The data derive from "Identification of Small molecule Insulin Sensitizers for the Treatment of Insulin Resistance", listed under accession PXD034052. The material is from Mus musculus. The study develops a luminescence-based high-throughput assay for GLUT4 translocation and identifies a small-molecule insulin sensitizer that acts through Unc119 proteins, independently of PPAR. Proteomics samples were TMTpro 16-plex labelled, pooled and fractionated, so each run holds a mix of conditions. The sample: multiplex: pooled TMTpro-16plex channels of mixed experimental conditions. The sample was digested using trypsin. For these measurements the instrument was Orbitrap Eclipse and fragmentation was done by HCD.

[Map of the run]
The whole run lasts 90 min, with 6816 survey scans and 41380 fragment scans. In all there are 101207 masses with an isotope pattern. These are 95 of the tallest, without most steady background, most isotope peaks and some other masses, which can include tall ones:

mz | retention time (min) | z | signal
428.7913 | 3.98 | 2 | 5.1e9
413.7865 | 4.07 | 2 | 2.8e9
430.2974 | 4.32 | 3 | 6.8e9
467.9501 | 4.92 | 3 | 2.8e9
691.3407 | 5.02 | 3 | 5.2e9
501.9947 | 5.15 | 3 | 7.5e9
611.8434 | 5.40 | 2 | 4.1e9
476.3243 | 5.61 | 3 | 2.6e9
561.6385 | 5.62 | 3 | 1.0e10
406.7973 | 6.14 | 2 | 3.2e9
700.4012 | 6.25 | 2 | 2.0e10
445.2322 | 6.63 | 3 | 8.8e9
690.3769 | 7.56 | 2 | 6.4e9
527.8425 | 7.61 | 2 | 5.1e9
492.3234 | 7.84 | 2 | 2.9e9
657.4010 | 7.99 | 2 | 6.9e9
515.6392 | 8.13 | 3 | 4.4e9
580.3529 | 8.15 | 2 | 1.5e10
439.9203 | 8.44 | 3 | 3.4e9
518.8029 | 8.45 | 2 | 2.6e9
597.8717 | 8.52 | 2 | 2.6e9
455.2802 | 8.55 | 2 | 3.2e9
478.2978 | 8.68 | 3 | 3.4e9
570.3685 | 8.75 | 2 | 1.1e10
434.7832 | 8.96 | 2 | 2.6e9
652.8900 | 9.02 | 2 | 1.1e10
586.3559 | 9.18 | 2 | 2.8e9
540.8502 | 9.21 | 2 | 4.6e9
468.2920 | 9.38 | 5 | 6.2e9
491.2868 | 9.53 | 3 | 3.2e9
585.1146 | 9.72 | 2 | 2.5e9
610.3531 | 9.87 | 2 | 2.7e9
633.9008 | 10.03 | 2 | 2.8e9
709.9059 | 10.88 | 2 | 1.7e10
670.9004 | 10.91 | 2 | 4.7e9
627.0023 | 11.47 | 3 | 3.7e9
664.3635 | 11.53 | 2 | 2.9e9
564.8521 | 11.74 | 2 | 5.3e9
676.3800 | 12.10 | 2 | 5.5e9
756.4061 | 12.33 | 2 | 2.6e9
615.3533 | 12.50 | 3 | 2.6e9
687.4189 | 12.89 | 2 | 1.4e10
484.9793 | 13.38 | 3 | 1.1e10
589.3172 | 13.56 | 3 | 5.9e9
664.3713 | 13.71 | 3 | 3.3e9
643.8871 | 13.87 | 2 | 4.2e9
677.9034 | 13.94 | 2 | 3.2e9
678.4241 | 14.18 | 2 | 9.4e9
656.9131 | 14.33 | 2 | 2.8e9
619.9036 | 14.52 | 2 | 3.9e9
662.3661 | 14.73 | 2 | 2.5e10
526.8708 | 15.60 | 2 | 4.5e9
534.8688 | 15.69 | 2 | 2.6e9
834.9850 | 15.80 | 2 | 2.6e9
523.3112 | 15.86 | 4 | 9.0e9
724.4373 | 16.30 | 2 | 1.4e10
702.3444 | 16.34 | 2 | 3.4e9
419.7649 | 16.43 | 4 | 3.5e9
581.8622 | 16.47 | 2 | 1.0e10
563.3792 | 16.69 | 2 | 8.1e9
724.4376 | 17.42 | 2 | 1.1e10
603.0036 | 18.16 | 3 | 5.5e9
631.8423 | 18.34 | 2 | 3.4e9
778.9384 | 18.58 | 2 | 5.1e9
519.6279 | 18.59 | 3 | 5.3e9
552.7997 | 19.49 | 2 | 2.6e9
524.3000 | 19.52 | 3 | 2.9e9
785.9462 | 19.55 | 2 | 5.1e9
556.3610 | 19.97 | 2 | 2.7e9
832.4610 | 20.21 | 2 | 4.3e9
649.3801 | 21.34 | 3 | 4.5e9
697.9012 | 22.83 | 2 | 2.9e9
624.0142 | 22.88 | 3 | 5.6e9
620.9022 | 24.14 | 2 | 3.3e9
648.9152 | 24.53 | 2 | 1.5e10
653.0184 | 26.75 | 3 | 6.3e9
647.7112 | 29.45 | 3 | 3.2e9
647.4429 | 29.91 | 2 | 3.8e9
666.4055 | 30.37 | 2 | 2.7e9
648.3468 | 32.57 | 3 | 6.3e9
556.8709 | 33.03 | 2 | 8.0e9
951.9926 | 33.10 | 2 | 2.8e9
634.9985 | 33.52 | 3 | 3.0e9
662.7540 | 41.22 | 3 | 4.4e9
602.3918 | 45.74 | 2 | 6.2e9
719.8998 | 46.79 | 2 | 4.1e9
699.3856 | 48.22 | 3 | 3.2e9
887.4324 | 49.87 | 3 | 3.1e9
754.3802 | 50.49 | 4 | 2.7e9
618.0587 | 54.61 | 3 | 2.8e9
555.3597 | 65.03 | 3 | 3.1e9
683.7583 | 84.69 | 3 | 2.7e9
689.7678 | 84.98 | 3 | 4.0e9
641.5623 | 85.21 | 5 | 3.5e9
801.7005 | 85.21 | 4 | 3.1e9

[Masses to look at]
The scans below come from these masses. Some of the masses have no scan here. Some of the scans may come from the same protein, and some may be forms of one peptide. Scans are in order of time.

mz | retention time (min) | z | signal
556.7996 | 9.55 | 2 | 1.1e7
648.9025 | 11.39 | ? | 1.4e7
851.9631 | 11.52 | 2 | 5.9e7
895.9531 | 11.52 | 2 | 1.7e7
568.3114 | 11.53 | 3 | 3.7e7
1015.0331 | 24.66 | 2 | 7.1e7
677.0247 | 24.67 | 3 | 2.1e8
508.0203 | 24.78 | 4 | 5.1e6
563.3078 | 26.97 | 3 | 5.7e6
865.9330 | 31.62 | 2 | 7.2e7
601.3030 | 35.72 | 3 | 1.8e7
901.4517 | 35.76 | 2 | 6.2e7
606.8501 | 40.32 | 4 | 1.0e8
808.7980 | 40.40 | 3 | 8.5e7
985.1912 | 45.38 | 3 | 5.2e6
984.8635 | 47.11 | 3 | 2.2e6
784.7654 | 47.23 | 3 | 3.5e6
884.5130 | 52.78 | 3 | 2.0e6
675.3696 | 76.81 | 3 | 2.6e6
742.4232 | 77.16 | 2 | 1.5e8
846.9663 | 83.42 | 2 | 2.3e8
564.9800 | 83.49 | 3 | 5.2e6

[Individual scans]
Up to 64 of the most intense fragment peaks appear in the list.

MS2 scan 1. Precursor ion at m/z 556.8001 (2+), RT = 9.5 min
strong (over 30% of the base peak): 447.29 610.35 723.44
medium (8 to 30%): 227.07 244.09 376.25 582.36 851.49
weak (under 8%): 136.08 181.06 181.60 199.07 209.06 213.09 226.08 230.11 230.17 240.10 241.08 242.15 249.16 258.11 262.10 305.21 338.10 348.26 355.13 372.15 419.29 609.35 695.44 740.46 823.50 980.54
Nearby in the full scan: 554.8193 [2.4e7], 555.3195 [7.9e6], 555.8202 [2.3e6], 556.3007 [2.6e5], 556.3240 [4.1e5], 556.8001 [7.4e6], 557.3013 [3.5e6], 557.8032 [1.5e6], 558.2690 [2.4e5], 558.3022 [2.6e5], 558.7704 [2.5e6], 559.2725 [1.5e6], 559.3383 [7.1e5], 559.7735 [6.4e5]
Assignment: (+304.21)-AAYLQEN 99%
Peak identities:
136.08: immonium Y
230.11: QE-CO internal
240.10: QE-H2O internal
242.15: LQ internal
244.09: y2-H2O
258.11: QE internal
262.10: y2
305.21: tag ion
348.26: a1
372.15: y3-H2O
376.25: b1
419.29: a2
447.29: b2
582.36: a3
610.35: b3
695.44: a4
723.44: b4
823.50: a5
851.49: b5
980.54: b6

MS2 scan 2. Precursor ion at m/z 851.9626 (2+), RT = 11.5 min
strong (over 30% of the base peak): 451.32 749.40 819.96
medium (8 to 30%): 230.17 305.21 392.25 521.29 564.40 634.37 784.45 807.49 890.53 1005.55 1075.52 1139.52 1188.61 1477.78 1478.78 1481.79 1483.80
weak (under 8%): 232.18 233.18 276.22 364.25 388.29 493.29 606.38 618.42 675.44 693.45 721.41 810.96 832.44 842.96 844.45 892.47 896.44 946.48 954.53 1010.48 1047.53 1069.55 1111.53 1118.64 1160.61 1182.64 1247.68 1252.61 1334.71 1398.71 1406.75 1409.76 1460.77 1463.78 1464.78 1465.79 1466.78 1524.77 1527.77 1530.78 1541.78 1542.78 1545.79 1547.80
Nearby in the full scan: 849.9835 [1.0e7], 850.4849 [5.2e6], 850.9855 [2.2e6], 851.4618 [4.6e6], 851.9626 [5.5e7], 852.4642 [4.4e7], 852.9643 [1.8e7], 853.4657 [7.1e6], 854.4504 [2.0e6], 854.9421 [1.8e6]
Assignment: (+304.21)-SEIDM(+15.99)NEIK(+304.21) 99%
Peak identities:
305.21: tag ion
364.25: a1
392.25: b1
451.32: y1
493.29: a2
521.29: b2
564.40: y2
606.38: a3
634.37: b3
675.44: y3-H2O
693.45: y3
721.41: a4
749.40: b4
807.49: y4
819.96: p-CH4SO^2+
832.44: b5-CH4SO
842.96: p-H2O^2+
890.53: y5-CH4SO
896.44: b5
946.48: b6-CH4SO
954.53: y5
1005.55: y6-CH4SO
1010.48: b6
1069.55: y6
1075.52: b7-CH4SO
1111.53: a7
1118.64: y7-CH4SO
1139.52: b7
1182.64: y7
1188.61: b8-CH4SO
1247.68: y8-CH4SO
1252.61: b8

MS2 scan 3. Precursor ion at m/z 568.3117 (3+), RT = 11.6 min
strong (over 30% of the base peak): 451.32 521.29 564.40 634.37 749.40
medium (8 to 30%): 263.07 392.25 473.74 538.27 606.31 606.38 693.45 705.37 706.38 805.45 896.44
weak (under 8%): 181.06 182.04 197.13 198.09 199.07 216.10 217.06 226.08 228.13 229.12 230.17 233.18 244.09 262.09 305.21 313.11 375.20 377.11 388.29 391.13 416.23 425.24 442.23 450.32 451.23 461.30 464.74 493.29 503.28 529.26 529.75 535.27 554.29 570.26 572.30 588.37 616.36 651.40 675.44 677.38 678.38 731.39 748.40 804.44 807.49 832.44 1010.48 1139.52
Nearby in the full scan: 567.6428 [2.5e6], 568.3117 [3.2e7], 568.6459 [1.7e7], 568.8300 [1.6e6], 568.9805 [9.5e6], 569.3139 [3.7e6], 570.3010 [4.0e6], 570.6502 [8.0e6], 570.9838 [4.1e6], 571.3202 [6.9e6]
The same neutral mass as scan 2, in a different charge state and at about the same time. Recurring here: scan 2's b4, b5, b6, b7, y1, y2, y3 and y4.
Assignment: (+304.21)-SEIDM(+15.99)NEIK(+304.21) 99%
Peak identities:
216.10: NE-CO internal
226.08: NE-H2O internal
229.12: ID internal
244.09: NE internal
262.09: M(+15.99)N internal
263.07: DM(+15.99) internal
305.21: tag ion
377.11: DM(+15.99)N internal
391.13: M(+15.99)NE internal
392.25: b1
451.32: y1
493.29: a2
503.28: b2-H2O
521.29: b2
564.40: y2
606.38: a3
616.36: b3-H2O
634.37: b3
675.44: y3-H2O
693.45: y3
731.39: b4-H2O
749.40: b4
807.49: y4
832.44: b5-CH4SO
896.44: b5
1010.48: b6
1139.52: b7

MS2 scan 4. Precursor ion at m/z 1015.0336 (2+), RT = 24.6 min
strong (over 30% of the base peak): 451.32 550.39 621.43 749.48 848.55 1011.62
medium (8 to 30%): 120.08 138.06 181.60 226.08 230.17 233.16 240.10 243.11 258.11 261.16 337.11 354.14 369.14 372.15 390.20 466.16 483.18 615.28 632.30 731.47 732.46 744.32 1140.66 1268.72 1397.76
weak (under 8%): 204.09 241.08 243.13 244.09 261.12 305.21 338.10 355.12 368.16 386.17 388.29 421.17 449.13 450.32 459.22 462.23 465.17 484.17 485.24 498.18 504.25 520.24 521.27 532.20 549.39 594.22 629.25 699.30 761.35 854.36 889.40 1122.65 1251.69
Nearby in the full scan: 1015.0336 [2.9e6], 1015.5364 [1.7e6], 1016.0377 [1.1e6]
Assignment: FLENQEQEYVQAVK(+304.21) 99%
Peak identities:
120.08: immonium F
226.08: EN-H2O internal
233.16: a2
240.10: QE-H2O internal
243.11: NQ internal
243.13: LE internal
244.09: EN internal
258.11: QE internal
261.16: b2
305.21: tag ion
354.14: ENQ-H2O internal
368.16: QEQ-H2O internal
372.15: ENQ internal
386.17: QEQ internal
390.20: b3
421.17: QEY internal
451.32: y1
462.23: YVQA internal
485.24: LENQ internal
504.25: b4
520.24: QEYV internal
550.39: y2
615.28: b5-NH3
621.43: y3
632.30: b5
731.47: y4-H2O
732.46: y4-NH3
744.32: b6-NH3
749.48: y4
761.35: b6
848.55: y5
889.40: b7
1011.62: y6
1122.65: y7-H2O
1140.66: y7
1251.69: y8-NH3
1268.72: y8
1397.76: y9

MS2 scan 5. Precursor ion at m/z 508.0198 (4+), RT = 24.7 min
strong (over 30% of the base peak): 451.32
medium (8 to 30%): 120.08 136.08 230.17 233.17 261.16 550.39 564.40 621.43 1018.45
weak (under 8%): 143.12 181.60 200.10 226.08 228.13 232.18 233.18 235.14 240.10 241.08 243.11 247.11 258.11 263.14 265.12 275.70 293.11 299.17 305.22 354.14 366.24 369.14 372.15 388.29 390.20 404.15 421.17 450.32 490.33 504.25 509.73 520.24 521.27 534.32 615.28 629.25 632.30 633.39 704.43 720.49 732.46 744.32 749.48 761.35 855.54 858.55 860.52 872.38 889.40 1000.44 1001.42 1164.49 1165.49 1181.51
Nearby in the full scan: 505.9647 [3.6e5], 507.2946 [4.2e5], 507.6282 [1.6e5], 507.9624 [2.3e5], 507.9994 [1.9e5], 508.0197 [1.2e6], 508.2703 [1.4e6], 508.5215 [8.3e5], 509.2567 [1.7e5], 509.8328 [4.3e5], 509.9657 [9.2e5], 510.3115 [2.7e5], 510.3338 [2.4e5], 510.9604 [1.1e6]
Same neutral mass as scan 4, in a different charge state and at about the same time. The peaks in common include scan 4's b4, b5, b6, b7, y1, y2, y3 and y4.
Assignment: FLENQEQEYVQAVK(+304.21) 99%
Peak identities:
120.08: immonium F
136.08: immonium Y
200.10: QA internal
228.13: VQ internal
233.17: a2
235.14: YV-CO internal
240.10: QE-H2O internal
243.11: NQ internal
258.11: QE internal
261.16: b2
263.14: YV internal
265.12: EY-CO internal
275.70: y2^2+
293.11: EY internal
299.17: VQA internal
305.22: tag ion
354.14: ENQ-H2O internal
372.15: ENQ internal
390.20: b3
421.17: QEY internal
451.32: y1
504.25: b4
520.24: QEYV internal
550.39: y2
615.28: b5-NH3
621.43: y3
632.30: b5
732.46: y4-NH3
744.32: b6-NH3
749.48: y4
761.35: b6
872.38: b7-NH3
889.40: b7
1000.44: b8-H2O
1001.42: b8-NH3
1018.45: b8
1164.49: b9-NH3
1165.49: b9-NH3 iso1
1181.51: b9

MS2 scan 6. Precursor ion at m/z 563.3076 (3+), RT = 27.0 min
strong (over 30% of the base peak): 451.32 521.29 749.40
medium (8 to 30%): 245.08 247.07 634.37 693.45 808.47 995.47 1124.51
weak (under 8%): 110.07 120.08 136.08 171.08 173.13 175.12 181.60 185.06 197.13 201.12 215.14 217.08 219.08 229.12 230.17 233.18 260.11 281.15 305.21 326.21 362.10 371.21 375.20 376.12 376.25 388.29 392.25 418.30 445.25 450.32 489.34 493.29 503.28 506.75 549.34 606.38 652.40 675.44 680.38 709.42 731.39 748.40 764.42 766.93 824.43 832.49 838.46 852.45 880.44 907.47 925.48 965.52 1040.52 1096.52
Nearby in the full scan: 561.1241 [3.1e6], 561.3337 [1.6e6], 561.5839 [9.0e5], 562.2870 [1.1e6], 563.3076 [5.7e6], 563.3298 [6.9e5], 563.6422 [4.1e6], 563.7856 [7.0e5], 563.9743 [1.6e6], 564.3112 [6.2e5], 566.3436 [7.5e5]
Relative to scan 2, this peptide measures about 15.01 Da lighter. Recurring here: scan 2's b1, b2, b3, b4, y1 and y3. Moved by the same mass: that scan's b6 to 995.47, b7 to 1124.51.
Assignment: (+304.21)-SEIDMN(+0.98)EIK(+304.21) 99%
Peak identities:
201.12: ID-CO internal
217.08: N(+0.98)E-CO internal
219.08: DM-CO internal
229.12: ID internal
245.08: N(+0.98)E internal
247.07: DM internal
305.21: tag ion
362.10: DMN(+0.98) internal
376.12: MN(+0.98)E internal
392.25: b1
451.32: y1
493.29: a2
503.28: b2-H2O
521.29: b2
606.38: a3
634.37: b3
675.44: y3-H2O
693.45: y3
731.39: b4-H2O
749.40: b4
808.47: y4
852.45: a5
880.44: b5
995.47: b6
1096.52: a7
1124.51: b7

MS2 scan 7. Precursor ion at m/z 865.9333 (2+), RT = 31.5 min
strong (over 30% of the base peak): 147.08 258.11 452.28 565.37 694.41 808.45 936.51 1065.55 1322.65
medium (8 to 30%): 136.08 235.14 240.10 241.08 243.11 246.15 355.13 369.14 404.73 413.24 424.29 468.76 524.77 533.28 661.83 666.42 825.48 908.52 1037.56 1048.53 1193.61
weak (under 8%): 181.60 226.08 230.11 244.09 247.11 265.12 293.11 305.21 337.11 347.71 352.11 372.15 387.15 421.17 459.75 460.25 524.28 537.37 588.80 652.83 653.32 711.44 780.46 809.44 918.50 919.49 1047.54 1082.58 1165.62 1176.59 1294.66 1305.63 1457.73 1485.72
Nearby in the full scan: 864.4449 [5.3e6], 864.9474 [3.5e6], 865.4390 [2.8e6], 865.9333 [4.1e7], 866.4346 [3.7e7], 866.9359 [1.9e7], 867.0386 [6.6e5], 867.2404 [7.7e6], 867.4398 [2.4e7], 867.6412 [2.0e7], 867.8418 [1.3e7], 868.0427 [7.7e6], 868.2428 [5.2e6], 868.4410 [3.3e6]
Assignment: (+304.21)-FLENQEQEYVQ 99%
Peak identities:
136.08: immonium Y
147.08: y1
226.08: EN-H2O internal
230.11: QE-CO internal
240.10: QE-H2O internal
243.11: NQ internal
244.09: EN internal
246.15: y2
258.11: QE internal
265.12: EY-CO internal
293.11: EY internal
305.21: tag ion
369.14: EQE-H2O internal
372.15: ENQ internal
387.15: EQE internal
421.17: QEY internal
424.29: a1
452.28: b1
537.37: a2
565.37: b2
666.42: a3
694.41: b3
780.46: a4
808.45: b4
908.52: a5
918.50: b5-H2O
919.49: b5-NH3
936.51: b5
1037.56: a6
1047.54: b6-H2O
1048.53: b6-NH3
1065.55: b6
1165.62: a7
1176.59: b7-NH3
1193.61: b7
1294.66: a8
1305.63: b8-NH3
1322.65: b8
1457.73: a9
1485.72: b9

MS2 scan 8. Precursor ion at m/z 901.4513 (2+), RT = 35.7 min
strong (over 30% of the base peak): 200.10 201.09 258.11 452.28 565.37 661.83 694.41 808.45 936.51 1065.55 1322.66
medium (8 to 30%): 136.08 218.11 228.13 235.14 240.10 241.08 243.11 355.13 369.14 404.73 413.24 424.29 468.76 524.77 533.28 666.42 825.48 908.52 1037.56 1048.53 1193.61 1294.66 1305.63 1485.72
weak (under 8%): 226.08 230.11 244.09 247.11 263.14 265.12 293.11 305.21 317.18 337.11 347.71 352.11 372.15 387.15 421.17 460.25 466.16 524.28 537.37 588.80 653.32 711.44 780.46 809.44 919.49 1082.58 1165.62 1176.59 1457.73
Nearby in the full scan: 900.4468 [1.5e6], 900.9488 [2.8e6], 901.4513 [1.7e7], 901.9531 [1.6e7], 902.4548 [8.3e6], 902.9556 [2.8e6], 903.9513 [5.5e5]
Against scan 7, the neutral mass is about 71.04 Da heavier. Recurring here: scan 7's b2, b3, b4, b5, b6, b7, b8 and b9. Shifted by that mass: that scan's y1 to 218.11 (y2 here), y2 to 317.18 (y3 here).
Assignment: (+304.21)-FLENQEQEYVQA 99%
Peak identities:
136.08: immonium Y
200.10: y2-H2O
201.09: y2-NH3
218.11: y2
226.08: EN-H2O internal
228.13: VQ internal
230.11: QE-CO internal
235.14: YV-CO internal
240.10: QE-H2O internal
243.11: NQ internal
244.09: EN internal
258.11: QE internal
263.14: YV internal
265.12: EY-CO internal
293.11: EY internal
305.21: tag ion
317.18: y3
369.14: EQE-H2O internal
372.15: ENQ internal
387.15: EQE internal
421.17: QEY internal
424.29: a1
452.28: b1
537.37: a2
565.37: b2
666.42: a3
694.41: b3
780.46: a4
808.45: b4
908.52: a5
919.49: b5-NH3
936.51: b5
1037.56: a6
1048.53: b6-NH3
1065.55: b6
1165.62: a7
1176.59: b7-NH3
1193.61: b7
1294.66: a8
1305.63: b8-NH3
1322.66: b8
1457.73: a9
1485.72: b9

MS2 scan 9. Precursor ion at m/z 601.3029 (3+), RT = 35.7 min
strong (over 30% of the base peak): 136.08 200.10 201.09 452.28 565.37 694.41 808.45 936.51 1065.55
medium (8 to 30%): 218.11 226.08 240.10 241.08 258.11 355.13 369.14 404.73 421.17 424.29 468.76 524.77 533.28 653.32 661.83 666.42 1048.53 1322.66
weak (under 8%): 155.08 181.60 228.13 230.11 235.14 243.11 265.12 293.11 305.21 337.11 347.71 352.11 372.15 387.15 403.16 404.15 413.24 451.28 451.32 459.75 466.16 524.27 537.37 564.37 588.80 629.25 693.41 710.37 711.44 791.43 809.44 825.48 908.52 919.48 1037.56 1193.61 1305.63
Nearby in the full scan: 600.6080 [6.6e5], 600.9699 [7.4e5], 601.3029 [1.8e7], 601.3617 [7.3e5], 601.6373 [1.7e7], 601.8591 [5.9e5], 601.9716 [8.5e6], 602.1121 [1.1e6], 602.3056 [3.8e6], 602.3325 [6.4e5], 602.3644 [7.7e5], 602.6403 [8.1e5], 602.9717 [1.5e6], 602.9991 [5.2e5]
The same neutral mass as scan 8, in a different charge state and at about the same time. Shared peaks include that scan's b2, b3, b4, b5, b6, b7, b8 and y2.
Assignment: (+304.21)-FLENQEQEYVQA 99%
Peak identities:
136.08: immonium Y
200.10: y2-H2O
201.09: y2-NH3
218.11: y2
228.13: VQ internal
230.11: QE-CO internal
240.10: QE-H2O internal
243.11: NQ internal
258.11: QE internal
265.12: EY-CO internal
293.11: EY internal
305.21: tag ion
369.14: EQE-H2O internal
372.15: ENQ internal
387.15: EQE internal
403.16: QEY-H2O internal
421.17: QEY internal
424.29: a1
452.28: b1
537.37: a2
565.37: b2
666.42: a3
694.41: b3
791.43: b4-NH3
808.45: b4
908.52: a5
919.48: b5-NH3
936.51: b5
1037.56: a6
1048.53: b6-NH3
1065.55: b6
1193.61: b7
1305.63: b8-NH3
1322.66: b8

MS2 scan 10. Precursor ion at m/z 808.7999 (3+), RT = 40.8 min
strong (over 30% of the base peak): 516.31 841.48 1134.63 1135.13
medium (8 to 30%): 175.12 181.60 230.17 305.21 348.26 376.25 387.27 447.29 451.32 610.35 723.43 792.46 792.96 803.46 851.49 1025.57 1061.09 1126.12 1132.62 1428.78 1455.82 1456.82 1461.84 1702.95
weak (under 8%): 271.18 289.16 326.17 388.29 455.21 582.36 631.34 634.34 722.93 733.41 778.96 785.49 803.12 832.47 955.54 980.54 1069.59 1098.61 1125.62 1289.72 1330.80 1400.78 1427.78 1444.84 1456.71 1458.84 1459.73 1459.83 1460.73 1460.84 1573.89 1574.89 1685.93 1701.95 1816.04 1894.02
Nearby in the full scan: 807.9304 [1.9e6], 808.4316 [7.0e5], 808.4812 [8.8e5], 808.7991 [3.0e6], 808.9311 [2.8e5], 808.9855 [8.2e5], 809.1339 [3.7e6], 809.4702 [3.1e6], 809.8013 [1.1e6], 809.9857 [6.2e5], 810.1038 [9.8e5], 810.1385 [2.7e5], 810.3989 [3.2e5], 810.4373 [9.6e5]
Against scan 1, this peptide measures about 1311.79 Da heavier. The peaks in common include that scan's b1, b2, b3, b4, b5 and b6. Shifted by that mass: that scan's y2 to 1573.89 (y11 here).
Assignment: (+304.21)-AAYLQENGK(+304.21)PLDEVLR 99%
Peak identities:
175.12: y1
271.18: y2-NH3
305.21: tag ion
326.17: PLD internal
348.26: a1
376.25: b1
387.27: y3
447.29: b2
455.21: PLDE internal
516.31: y4
582.36: a3
610.35: b3
631.34: y5
722.93: y10^2+
723.43: b4
792.46: b9^2+
792.96: b9^2+ iso1
803.12: p-NH3^3+
803.46: p-NH3^3+ iso1
832.47: b10-NH3^2+
841.48: y7
851.49: b5
980.54: b6
1330.80: y9
1444.84: y10
1573.89: y11
1574.89: y11 iso1
1701.95: y12
1702.95: y12 iso1

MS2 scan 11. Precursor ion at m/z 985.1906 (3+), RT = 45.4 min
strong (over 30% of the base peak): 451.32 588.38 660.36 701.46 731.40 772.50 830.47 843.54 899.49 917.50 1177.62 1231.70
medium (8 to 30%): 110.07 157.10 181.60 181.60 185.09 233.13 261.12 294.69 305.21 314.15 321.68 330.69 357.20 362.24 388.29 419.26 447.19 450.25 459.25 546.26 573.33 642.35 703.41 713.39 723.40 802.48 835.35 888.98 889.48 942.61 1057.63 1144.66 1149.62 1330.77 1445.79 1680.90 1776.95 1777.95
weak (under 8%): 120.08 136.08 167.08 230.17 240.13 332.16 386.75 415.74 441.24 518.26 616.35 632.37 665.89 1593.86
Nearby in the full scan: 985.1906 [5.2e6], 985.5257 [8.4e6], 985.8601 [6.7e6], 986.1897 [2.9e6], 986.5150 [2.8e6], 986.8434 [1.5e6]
Assignment: (+304.21)-GGPGSAVSPYPSFN(+0.98)VSSDVAALHK(+304.21) 99%
Peak identities:
110.07: immonium H
120.08: immonium F
136.08: immonium Y
157.10: SP-CO internal
167.08: SP-H2O internal
185.09: SP internal
233.13: PY-CO internal
261.12: PY internal
294.69: y2^2+
305.21: tag ion
314.15: PSF-H2O internal
332.16: PSF internal
362.24: b1
386.75: y4^2+
419.26: b2
447.19: PSFN(+0.98) internal
451.32: y1
546.26: PSFN(+0.98)V internal
573.33: b4
588.38: y2
616.35: y9^2+
632.37: a5
642.35: b5-H2O
660.36: b5
665.89: y10^2+
701.46: y3
703.41: a6
713.39: b6-H2O
723.40: y11^2+
731.40: b6
772.50: y4
802.48: a7
830.47: b7
843.54: y5
888.98: y14^2+
889.48: y14^2+ iso1
899.49: b8-H2O
917.50: b8
942.61: y6
1057.63: y7
1144.66: y8
1149.62: a10
1177.62: b10
1231.70: y9
1330.77: y10
1445.79: y11
1776.95: y14
1777.95: y14 iso1

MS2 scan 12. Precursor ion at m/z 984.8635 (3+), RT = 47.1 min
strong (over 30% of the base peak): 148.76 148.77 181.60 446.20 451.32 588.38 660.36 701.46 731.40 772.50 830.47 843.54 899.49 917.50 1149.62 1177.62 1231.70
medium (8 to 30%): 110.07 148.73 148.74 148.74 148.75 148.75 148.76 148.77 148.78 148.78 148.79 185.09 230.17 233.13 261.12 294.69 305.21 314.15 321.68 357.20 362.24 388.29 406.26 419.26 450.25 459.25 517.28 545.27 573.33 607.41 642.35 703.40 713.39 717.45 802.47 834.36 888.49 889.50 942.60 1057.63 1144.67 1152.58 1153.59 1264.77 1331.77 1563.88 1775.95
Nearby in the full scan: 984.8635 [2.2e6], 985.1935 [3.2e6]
Against scan 11, the neutral mass is about 0.98 Da lighter. The peaks in common include scan 11's y2^2+, y3, y4, y5, y6, y7, y8 and y9. Moved by the same mass, divided by the ion's charge: that scan's y14 to 1775.95, y14^2+ to 888.49.
Assignment: (+304.21)-GGPGSAVSPYPSFNVSSDVAALHK(+304.21) 99%
Peak identities:
110.07: immonium H
185.09: SP internal
233.13: PY-CO internal
261.12: PY internal
294.69: y2^2+
305.21: tag ion
362.24: b1
419.26: b2
446.20: PSFN internal
451.32: y1
545.27: PSFNV internal
573.33: b4
588.38: y2
642.35: b5-H2O
660.36: b5
701.46: y3
703.40: a6
713.39: b6-H2O
731.40: b6
772.50: y4
802.47: a7
830.47: b7
843.54: y5
888.49: y14^2+
889.50: a8
899.49: b8-H2O
917.50: b8
942.60: y6
1057.63: y7
1144.67: y8
1149.62: a10
1177.62: b10
1231.70: y9
1775.95: y14

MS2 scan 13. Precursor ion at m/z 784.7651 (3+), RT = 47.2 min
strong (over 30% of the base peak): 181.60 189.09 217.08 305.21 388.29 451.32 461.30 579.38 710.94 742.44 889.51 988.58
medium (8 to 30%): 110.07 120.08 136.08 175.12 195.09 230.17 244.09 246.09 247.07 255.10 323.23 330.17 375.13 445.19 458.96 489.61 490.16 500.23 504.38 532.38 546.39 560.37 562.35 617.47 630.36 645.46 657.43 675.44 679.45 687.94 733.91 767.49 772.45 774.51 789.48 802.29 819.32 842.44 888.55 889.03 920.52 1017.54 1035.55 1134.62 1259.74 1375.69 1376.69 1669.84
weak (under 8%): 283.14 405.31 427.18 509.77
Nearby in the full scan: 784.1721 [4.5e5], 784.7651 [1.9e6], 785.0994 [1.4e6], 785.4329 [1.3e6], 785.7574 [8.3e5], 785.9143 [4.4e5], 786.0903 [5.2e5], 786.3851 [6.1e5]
Assignment: SEIDMNEIK(+304.21)VFYQK(+304.21) 99%
Peak identities:
120.08: immonium F
136.08: immonium Y
189.09: a2
217.08: b2
244.09: NE internal
246.09: MN internal
247.07: DM internal
305.21: tag ion
330.17: b3
375.13: MNE internal
427.18: b4-H2O
445.19: b4
451.32: y1
490.16: DMNE internal
504.38: K(+304.21)V-CO internal
532.38: K(+304.21)V internal
546.39: IK(+304.21) internal
562.35: y2-NH3
579.38: y2
645.46: IK(+304.21)V internal
657.43: EIK(+304.21)-H2O internal
675.44: EIK(+304.21) internal
679.45: K(+304.21)VF internal
710.94: y6^2+
742.44: y3
767.49: y7^2+
774.51: EIK(+304.21)V internal
789.48: NEIK(+304.21) internal
802.29: b7-NH3
819.32: b7
889.03: y9^2+
889.51: y4
988.58: y5

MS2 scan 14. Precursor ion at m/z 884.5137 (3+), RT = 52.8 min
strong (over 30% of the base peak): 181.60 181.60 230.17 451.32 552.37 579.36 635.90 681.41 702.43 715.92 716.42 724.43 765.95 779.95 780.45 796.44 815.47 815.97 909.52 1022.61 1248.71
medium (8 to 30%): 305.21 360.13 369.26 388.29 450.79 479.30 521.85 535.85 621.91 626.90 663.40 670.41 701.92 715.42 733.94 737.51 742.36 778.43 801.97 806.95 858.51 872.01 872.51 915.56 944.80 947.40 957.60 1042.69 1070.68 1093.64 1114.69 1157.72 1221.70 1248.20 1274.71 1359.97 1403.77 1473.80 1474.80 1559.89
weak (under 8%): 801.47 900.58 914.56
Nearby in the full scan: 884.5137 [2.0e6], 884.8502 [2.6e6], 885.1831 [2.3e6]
Assignment: (+304.21)-K(+304.21)YGISLC(+57.02)QAILDETK(+304.21) 99%
Peak identities:
305.21: tag ion
360.13: C(+57.02)QA internal
369.26: b1^2+
450.79: b2^2+
451.32: y1
479.30: b3^2+
535.85: b4^2+
552.37: y2
579.36: b5^2+
626.90: b6-H2O^2+
635.90: b6^2+
663.40: y3-H2O
681.41: y3
715.92: b7^2+
716.42: b7^2+ iso1
737.51: b1
778.43: y4-H2O
779.95: b8^2+
780.45: b8^2+ iso1
796.44: y4
806.95: b9-NH3^2+
815.47: b9^2+
815.97: b9^2+ iso1
872.01: b10^2+
872.51: b10^2+ iso1
900.58: b2
909.52: y5
957.60: b3
1022.61: y6
1042.69: a4
1070.68: b4
1093.64: y7
1157.72: b5
1221.70: y8

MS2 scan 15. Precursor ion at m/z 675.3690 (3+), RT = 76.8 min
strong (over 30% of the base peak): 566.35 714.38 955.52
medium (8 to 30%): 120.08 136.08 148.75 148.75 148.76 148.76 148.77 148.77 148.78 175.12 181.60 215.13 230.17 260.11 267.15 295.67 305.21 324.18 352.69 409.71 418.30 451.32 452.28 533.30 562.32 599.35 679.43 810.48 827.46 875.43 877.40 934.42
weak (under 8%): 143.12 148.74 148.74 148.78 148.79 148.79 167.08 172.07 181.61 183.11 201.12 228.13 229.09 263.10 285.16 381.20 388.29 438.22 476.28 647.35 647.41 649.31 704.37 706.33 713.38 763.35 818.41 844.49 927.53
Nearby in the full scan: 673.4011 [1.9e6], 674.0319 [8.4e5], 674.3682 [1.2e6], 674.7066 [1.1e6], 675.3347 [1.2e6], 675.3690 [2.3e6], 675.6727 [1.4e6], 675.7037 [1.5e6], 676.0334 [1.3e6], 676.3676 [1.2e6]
Assignment: (+304.21)-FFDLQMQMLDK(+304.21) 99%
Peak identities:
120.08: immonium F
305.21: tag ion
451.32: y1
452.28: b1
566.35: y2
599.35: b2
647.35: y8-NH3^2+
679.43: y3
704.37: y9-H2O^2+
713.38: y9^2+
714.38: b3
810.48: y4
827.46: b4
927.53: a5
955.52: b5

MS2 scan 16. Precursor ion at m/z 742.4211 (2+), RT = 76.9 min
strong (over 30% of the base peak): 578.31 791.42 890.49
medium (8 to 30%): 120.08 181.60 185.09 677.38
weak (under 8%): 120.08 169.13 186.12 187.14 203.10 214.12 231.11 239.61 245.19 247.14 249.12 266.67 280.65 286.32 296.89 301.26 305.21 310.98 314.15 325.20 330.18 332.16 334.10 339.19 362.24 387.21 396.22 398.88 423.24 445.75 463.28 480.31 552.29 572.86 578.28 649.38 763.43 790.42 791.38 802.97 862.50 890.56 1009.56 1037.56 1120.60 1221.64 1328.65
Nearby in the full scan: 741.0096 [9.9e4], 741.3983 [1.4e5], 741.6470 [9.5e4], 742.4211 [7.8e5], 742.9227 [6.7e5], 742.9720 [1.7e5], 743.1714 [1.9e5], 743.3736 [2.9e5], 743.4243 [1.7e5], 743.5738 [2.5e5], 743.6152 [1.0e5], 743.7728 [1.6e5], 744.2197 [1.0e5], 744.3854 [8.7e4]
Assignment: (+304.21)-GTDVNVFTTIL 99%
Peak identities:
120.08: immonium F
185.09: TT-H2O internal
186.12: VN-CO internal
203.10: TT internal
214.12: VN internal
231.11: FT-H2O internal
245.19: y2
247.14: VF internal
249.12: FT internal
305.21: tag ion
362.24: b1
463.28: b2
578.31: b3
649.38: a4
677.38: b4
763.43: a5
791.42: b5
862.50: a6
890.49: b6
1009.56: a7
1037.56: b7
1120.60: b8-H2O
1221.64: b9-H2O

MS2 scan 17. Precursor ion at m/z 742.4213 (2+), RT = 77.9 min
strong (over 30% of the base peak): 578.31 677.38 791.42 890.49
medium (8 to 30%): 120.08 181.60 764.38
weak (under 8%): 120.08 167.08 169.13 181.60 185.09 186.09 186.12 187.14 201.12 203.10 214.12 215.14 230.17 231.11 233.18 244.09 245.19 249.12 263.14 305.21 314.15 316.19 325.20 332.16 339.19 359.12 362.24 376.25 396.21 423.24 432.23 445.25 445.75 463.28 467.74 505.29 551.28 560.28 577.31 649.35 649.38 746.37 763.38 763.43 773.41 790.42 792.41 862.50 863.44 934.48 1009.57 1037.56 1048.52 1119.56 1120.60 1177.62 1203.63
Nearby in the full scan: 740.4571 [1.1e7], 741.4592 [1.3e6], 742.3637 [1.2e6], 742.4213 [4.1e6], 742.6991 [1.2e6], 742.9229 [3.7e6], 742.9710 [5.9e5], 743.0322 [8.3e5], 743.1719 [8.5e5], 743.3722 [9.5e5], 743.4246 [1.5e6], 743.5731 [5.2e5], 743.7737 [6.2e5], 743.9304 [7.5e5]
The same precursor as scan 16. Recurring here: that scan's b1, b2, b3, b4, b5, b6, b7 and y2.
Assignment: (+304.21)-GTDVNVFTTIL 99%
Peak identities:
120.08: immonium F
185.09: TT-H2O internal
186.12: VN-CO internal
187.14: TI-CO internal
203.10: TT internal
214.12: VN internal
215.14: TI internal
231.11: FT-H2O internal
245.19: y2
249.12: FT internal
305.21: tag ion
362.24: b1
463.28: b2
578.31: b3
649.38: a4
677.38: b4
763.43: a5
773.41: b5-H2O
791.42: b5
862.50: a6
890.49: b6
1009.57: a7
1037.56: b7
1120.60: b8-H2O

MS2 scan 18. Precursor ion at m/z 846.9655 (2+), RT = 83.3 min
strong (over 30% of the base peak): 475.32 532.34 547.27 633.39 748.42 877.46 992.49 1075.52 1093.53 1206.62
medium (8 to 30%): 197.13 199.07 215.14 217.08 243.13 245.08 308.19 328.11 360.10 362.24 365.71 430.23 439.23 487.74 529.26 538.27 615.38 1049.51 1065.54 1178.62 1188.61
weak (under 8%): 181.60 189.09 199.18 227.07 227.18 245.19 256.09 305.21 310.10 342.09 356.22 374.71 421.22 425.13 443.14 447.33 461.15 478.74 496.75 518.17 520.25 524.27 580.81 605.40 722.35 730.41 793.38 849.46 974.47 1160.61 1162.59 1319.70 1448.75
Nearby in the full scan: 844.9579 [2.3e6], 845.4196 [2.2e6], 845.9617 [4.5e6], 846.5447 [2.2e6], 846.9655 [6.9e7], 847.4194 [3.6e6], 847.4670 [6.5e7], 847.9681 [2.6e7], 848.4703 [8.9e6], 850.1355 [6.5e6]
Assignment: (+304.21)-GLGTDEDTLIEIL 99%
Peak identities:
189.09: TD-CO internal
197.13: TL-H2O internal
199.07: TD-H2O internal
215.14: TL internal
217.08: TD internal
227.07: DE-H2O internal
227.18: y2-H2O
243.13: IE internal
245.08: DE internal
245.19: y2
305.21: tag ion
342.09: DED-H2O internal
356.22: y3-H2O
360.10: DED internal
362.24: b1
447.33: a2
461.15: TDED internal
475.32: b2
532.34: b3
605.40: a4
615.38: b4-H2O
633.39: b4
730.41: b5-H2O
748.42: b5
849.46: a6
877.46: b6
974.47: b7-H2O
992.49: b7
1065.54: a8
1075.52: b8-H2O
1093.53: b8
1178.62: a9
1188.61: b9-H2O
1206.62: b9
1319.70: b10
1448.75: b11

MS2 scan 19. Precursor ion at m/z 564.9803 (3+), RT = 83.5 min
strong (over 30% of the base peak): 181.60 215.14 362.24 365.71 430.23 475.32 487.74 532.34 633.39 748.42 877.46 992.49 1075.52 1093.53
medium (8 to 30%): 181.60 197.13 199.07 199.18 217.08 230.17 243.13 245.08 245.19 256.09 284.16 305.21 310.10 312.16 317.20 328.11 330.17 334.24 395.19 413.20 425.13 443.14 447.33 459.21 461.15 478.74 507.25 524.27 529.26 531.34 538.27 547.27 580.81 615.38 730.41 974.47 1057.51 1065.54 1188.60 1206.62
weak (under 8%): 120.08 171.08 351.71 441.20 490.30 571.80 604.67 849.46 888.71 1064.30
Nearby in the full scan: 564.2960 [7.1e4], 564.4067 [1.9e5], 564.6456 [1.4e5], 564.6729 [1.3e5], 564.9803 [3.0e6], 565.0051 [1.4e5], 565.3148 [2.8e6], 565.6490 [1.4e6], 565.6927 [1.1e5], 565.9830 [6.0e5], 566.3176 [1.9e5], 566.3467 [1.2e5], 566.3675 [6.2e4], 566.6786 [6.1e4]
Same neutral mass as scan 18, in a different charge state and at about the same time. Recurring here: scan 18's b3, b4, b5, b6, b7, b8, b9 and y2.
Assignment: (+304.21)-GLGTDEDTLIEIL 99%
Peak identities:
197.13: TL-H2O internal
199.07: TD-H2O internal
215.14: TL internal
217.08: TD internal
243.13: IE internal
245.08: DE internal
245.19: y2
305.21: tag ion
312.16: DTL-H2O internal
330.17: DTL internal
334.24: a1
362.24: b1
447.33: a2
459.21: EDTL internal
461.15: TDED internal
475.32: b2
532.34: b3
615.38: b4-H2O
633.39: b4
730.41: b5-H2O
748.42: b5
849.46: a6
877.46: b6
974.47: b7-H2O
992.49: b7
1065.54: a8
1075.52: b8-H2O
1093.53: b8
1188.60: b9-H2O
1206.62: b9

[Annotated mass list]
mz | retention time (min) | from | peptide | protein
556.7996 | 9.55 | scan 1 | (+304.21)-AAYLQEN | Anxa1
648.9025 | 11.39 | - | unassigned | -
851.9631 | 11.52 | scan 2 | (+304.21)-SEIDM(+15.99)NEIK(+304.21) | Anxa1
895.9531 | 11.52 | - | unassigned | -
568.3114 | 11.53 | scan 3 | (+304.21)-SEIDM(+15.99)NEIK(+304.21) | Anxa1
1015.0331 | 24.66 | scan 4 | FLENQEQEYVQAVK(+304.21) | Anxa1
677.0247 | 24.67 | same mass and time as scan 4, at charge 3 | FLENQEQEYVQAVK(+304.21) | Anxa1
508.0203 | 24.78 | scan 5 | FLENQEQEYVQAVK(+304.21) | Anxa1
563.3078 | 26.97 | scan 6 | (+304.21)-SEIDMN(+0.98)EIK(+304.21) | Anxa1
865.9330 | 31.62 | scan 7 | (+304.21)-FLENQEQEYVQ | Anxa1
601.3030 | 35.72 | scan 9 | (+304.21)-FLENQEQEYVQA | Anxa1
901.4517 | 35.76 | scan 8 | (+304.21)-FLENQEQEYVQA | Anxa1
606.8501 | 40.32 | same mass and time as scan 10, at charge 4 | (+304.21)-AAYLQENGK(+304.21)PLDEVLR | Anxa1
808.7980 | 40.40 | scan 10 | (+304.21)-AAYLQENGK(+304.21)PLDEVLR | Anxa1
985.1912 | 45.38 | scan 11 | (+304.21)-GGPGSAVSPYPSFN(+0.98)VSSDVAALHK(+304.21) | Anxa1
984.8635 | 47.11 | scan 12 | (+304.21)-GGPGSAVSPYPSFNVSSDVAALHK(+304.21) | Anxa1
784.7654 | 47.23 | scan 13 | SEIDMNEIK(+304.21)VFYQK(+304.21) | Anxa1
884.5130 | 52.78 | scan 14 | (+304.21)-K(+304.21)YGISLC(+57.02)QAILDETK(+304.21) | Anxa1
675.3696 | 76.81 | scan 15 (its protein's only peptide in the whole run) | (+304.21)-FFDLQMQMLDK(+304.21) | Sh3pxd2b (rests on one peptide)
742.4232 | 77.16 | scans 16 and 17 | (+304.21)-GTDVNVFTTIL | Anxa1
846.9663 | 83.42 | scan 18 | (+304.21)-GLGTDEDTLIEIL | Anxa1
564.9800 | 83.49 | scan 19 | (+304.21)-GLGTDEDTLIEIL | Anxa1

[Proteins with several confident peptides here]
- Scans 1, 2, 3, 4, 5, 6, 7, 8, 9, 10, 11, 12, 13, 14, 16, 17, 18 and 19: 11 peptides of Annexin A1 (Anxa1, P10107). These scans cover residues 13-26, 30-53, 82-97, 129-141, 215-225 and 304-332 of its 346 residues.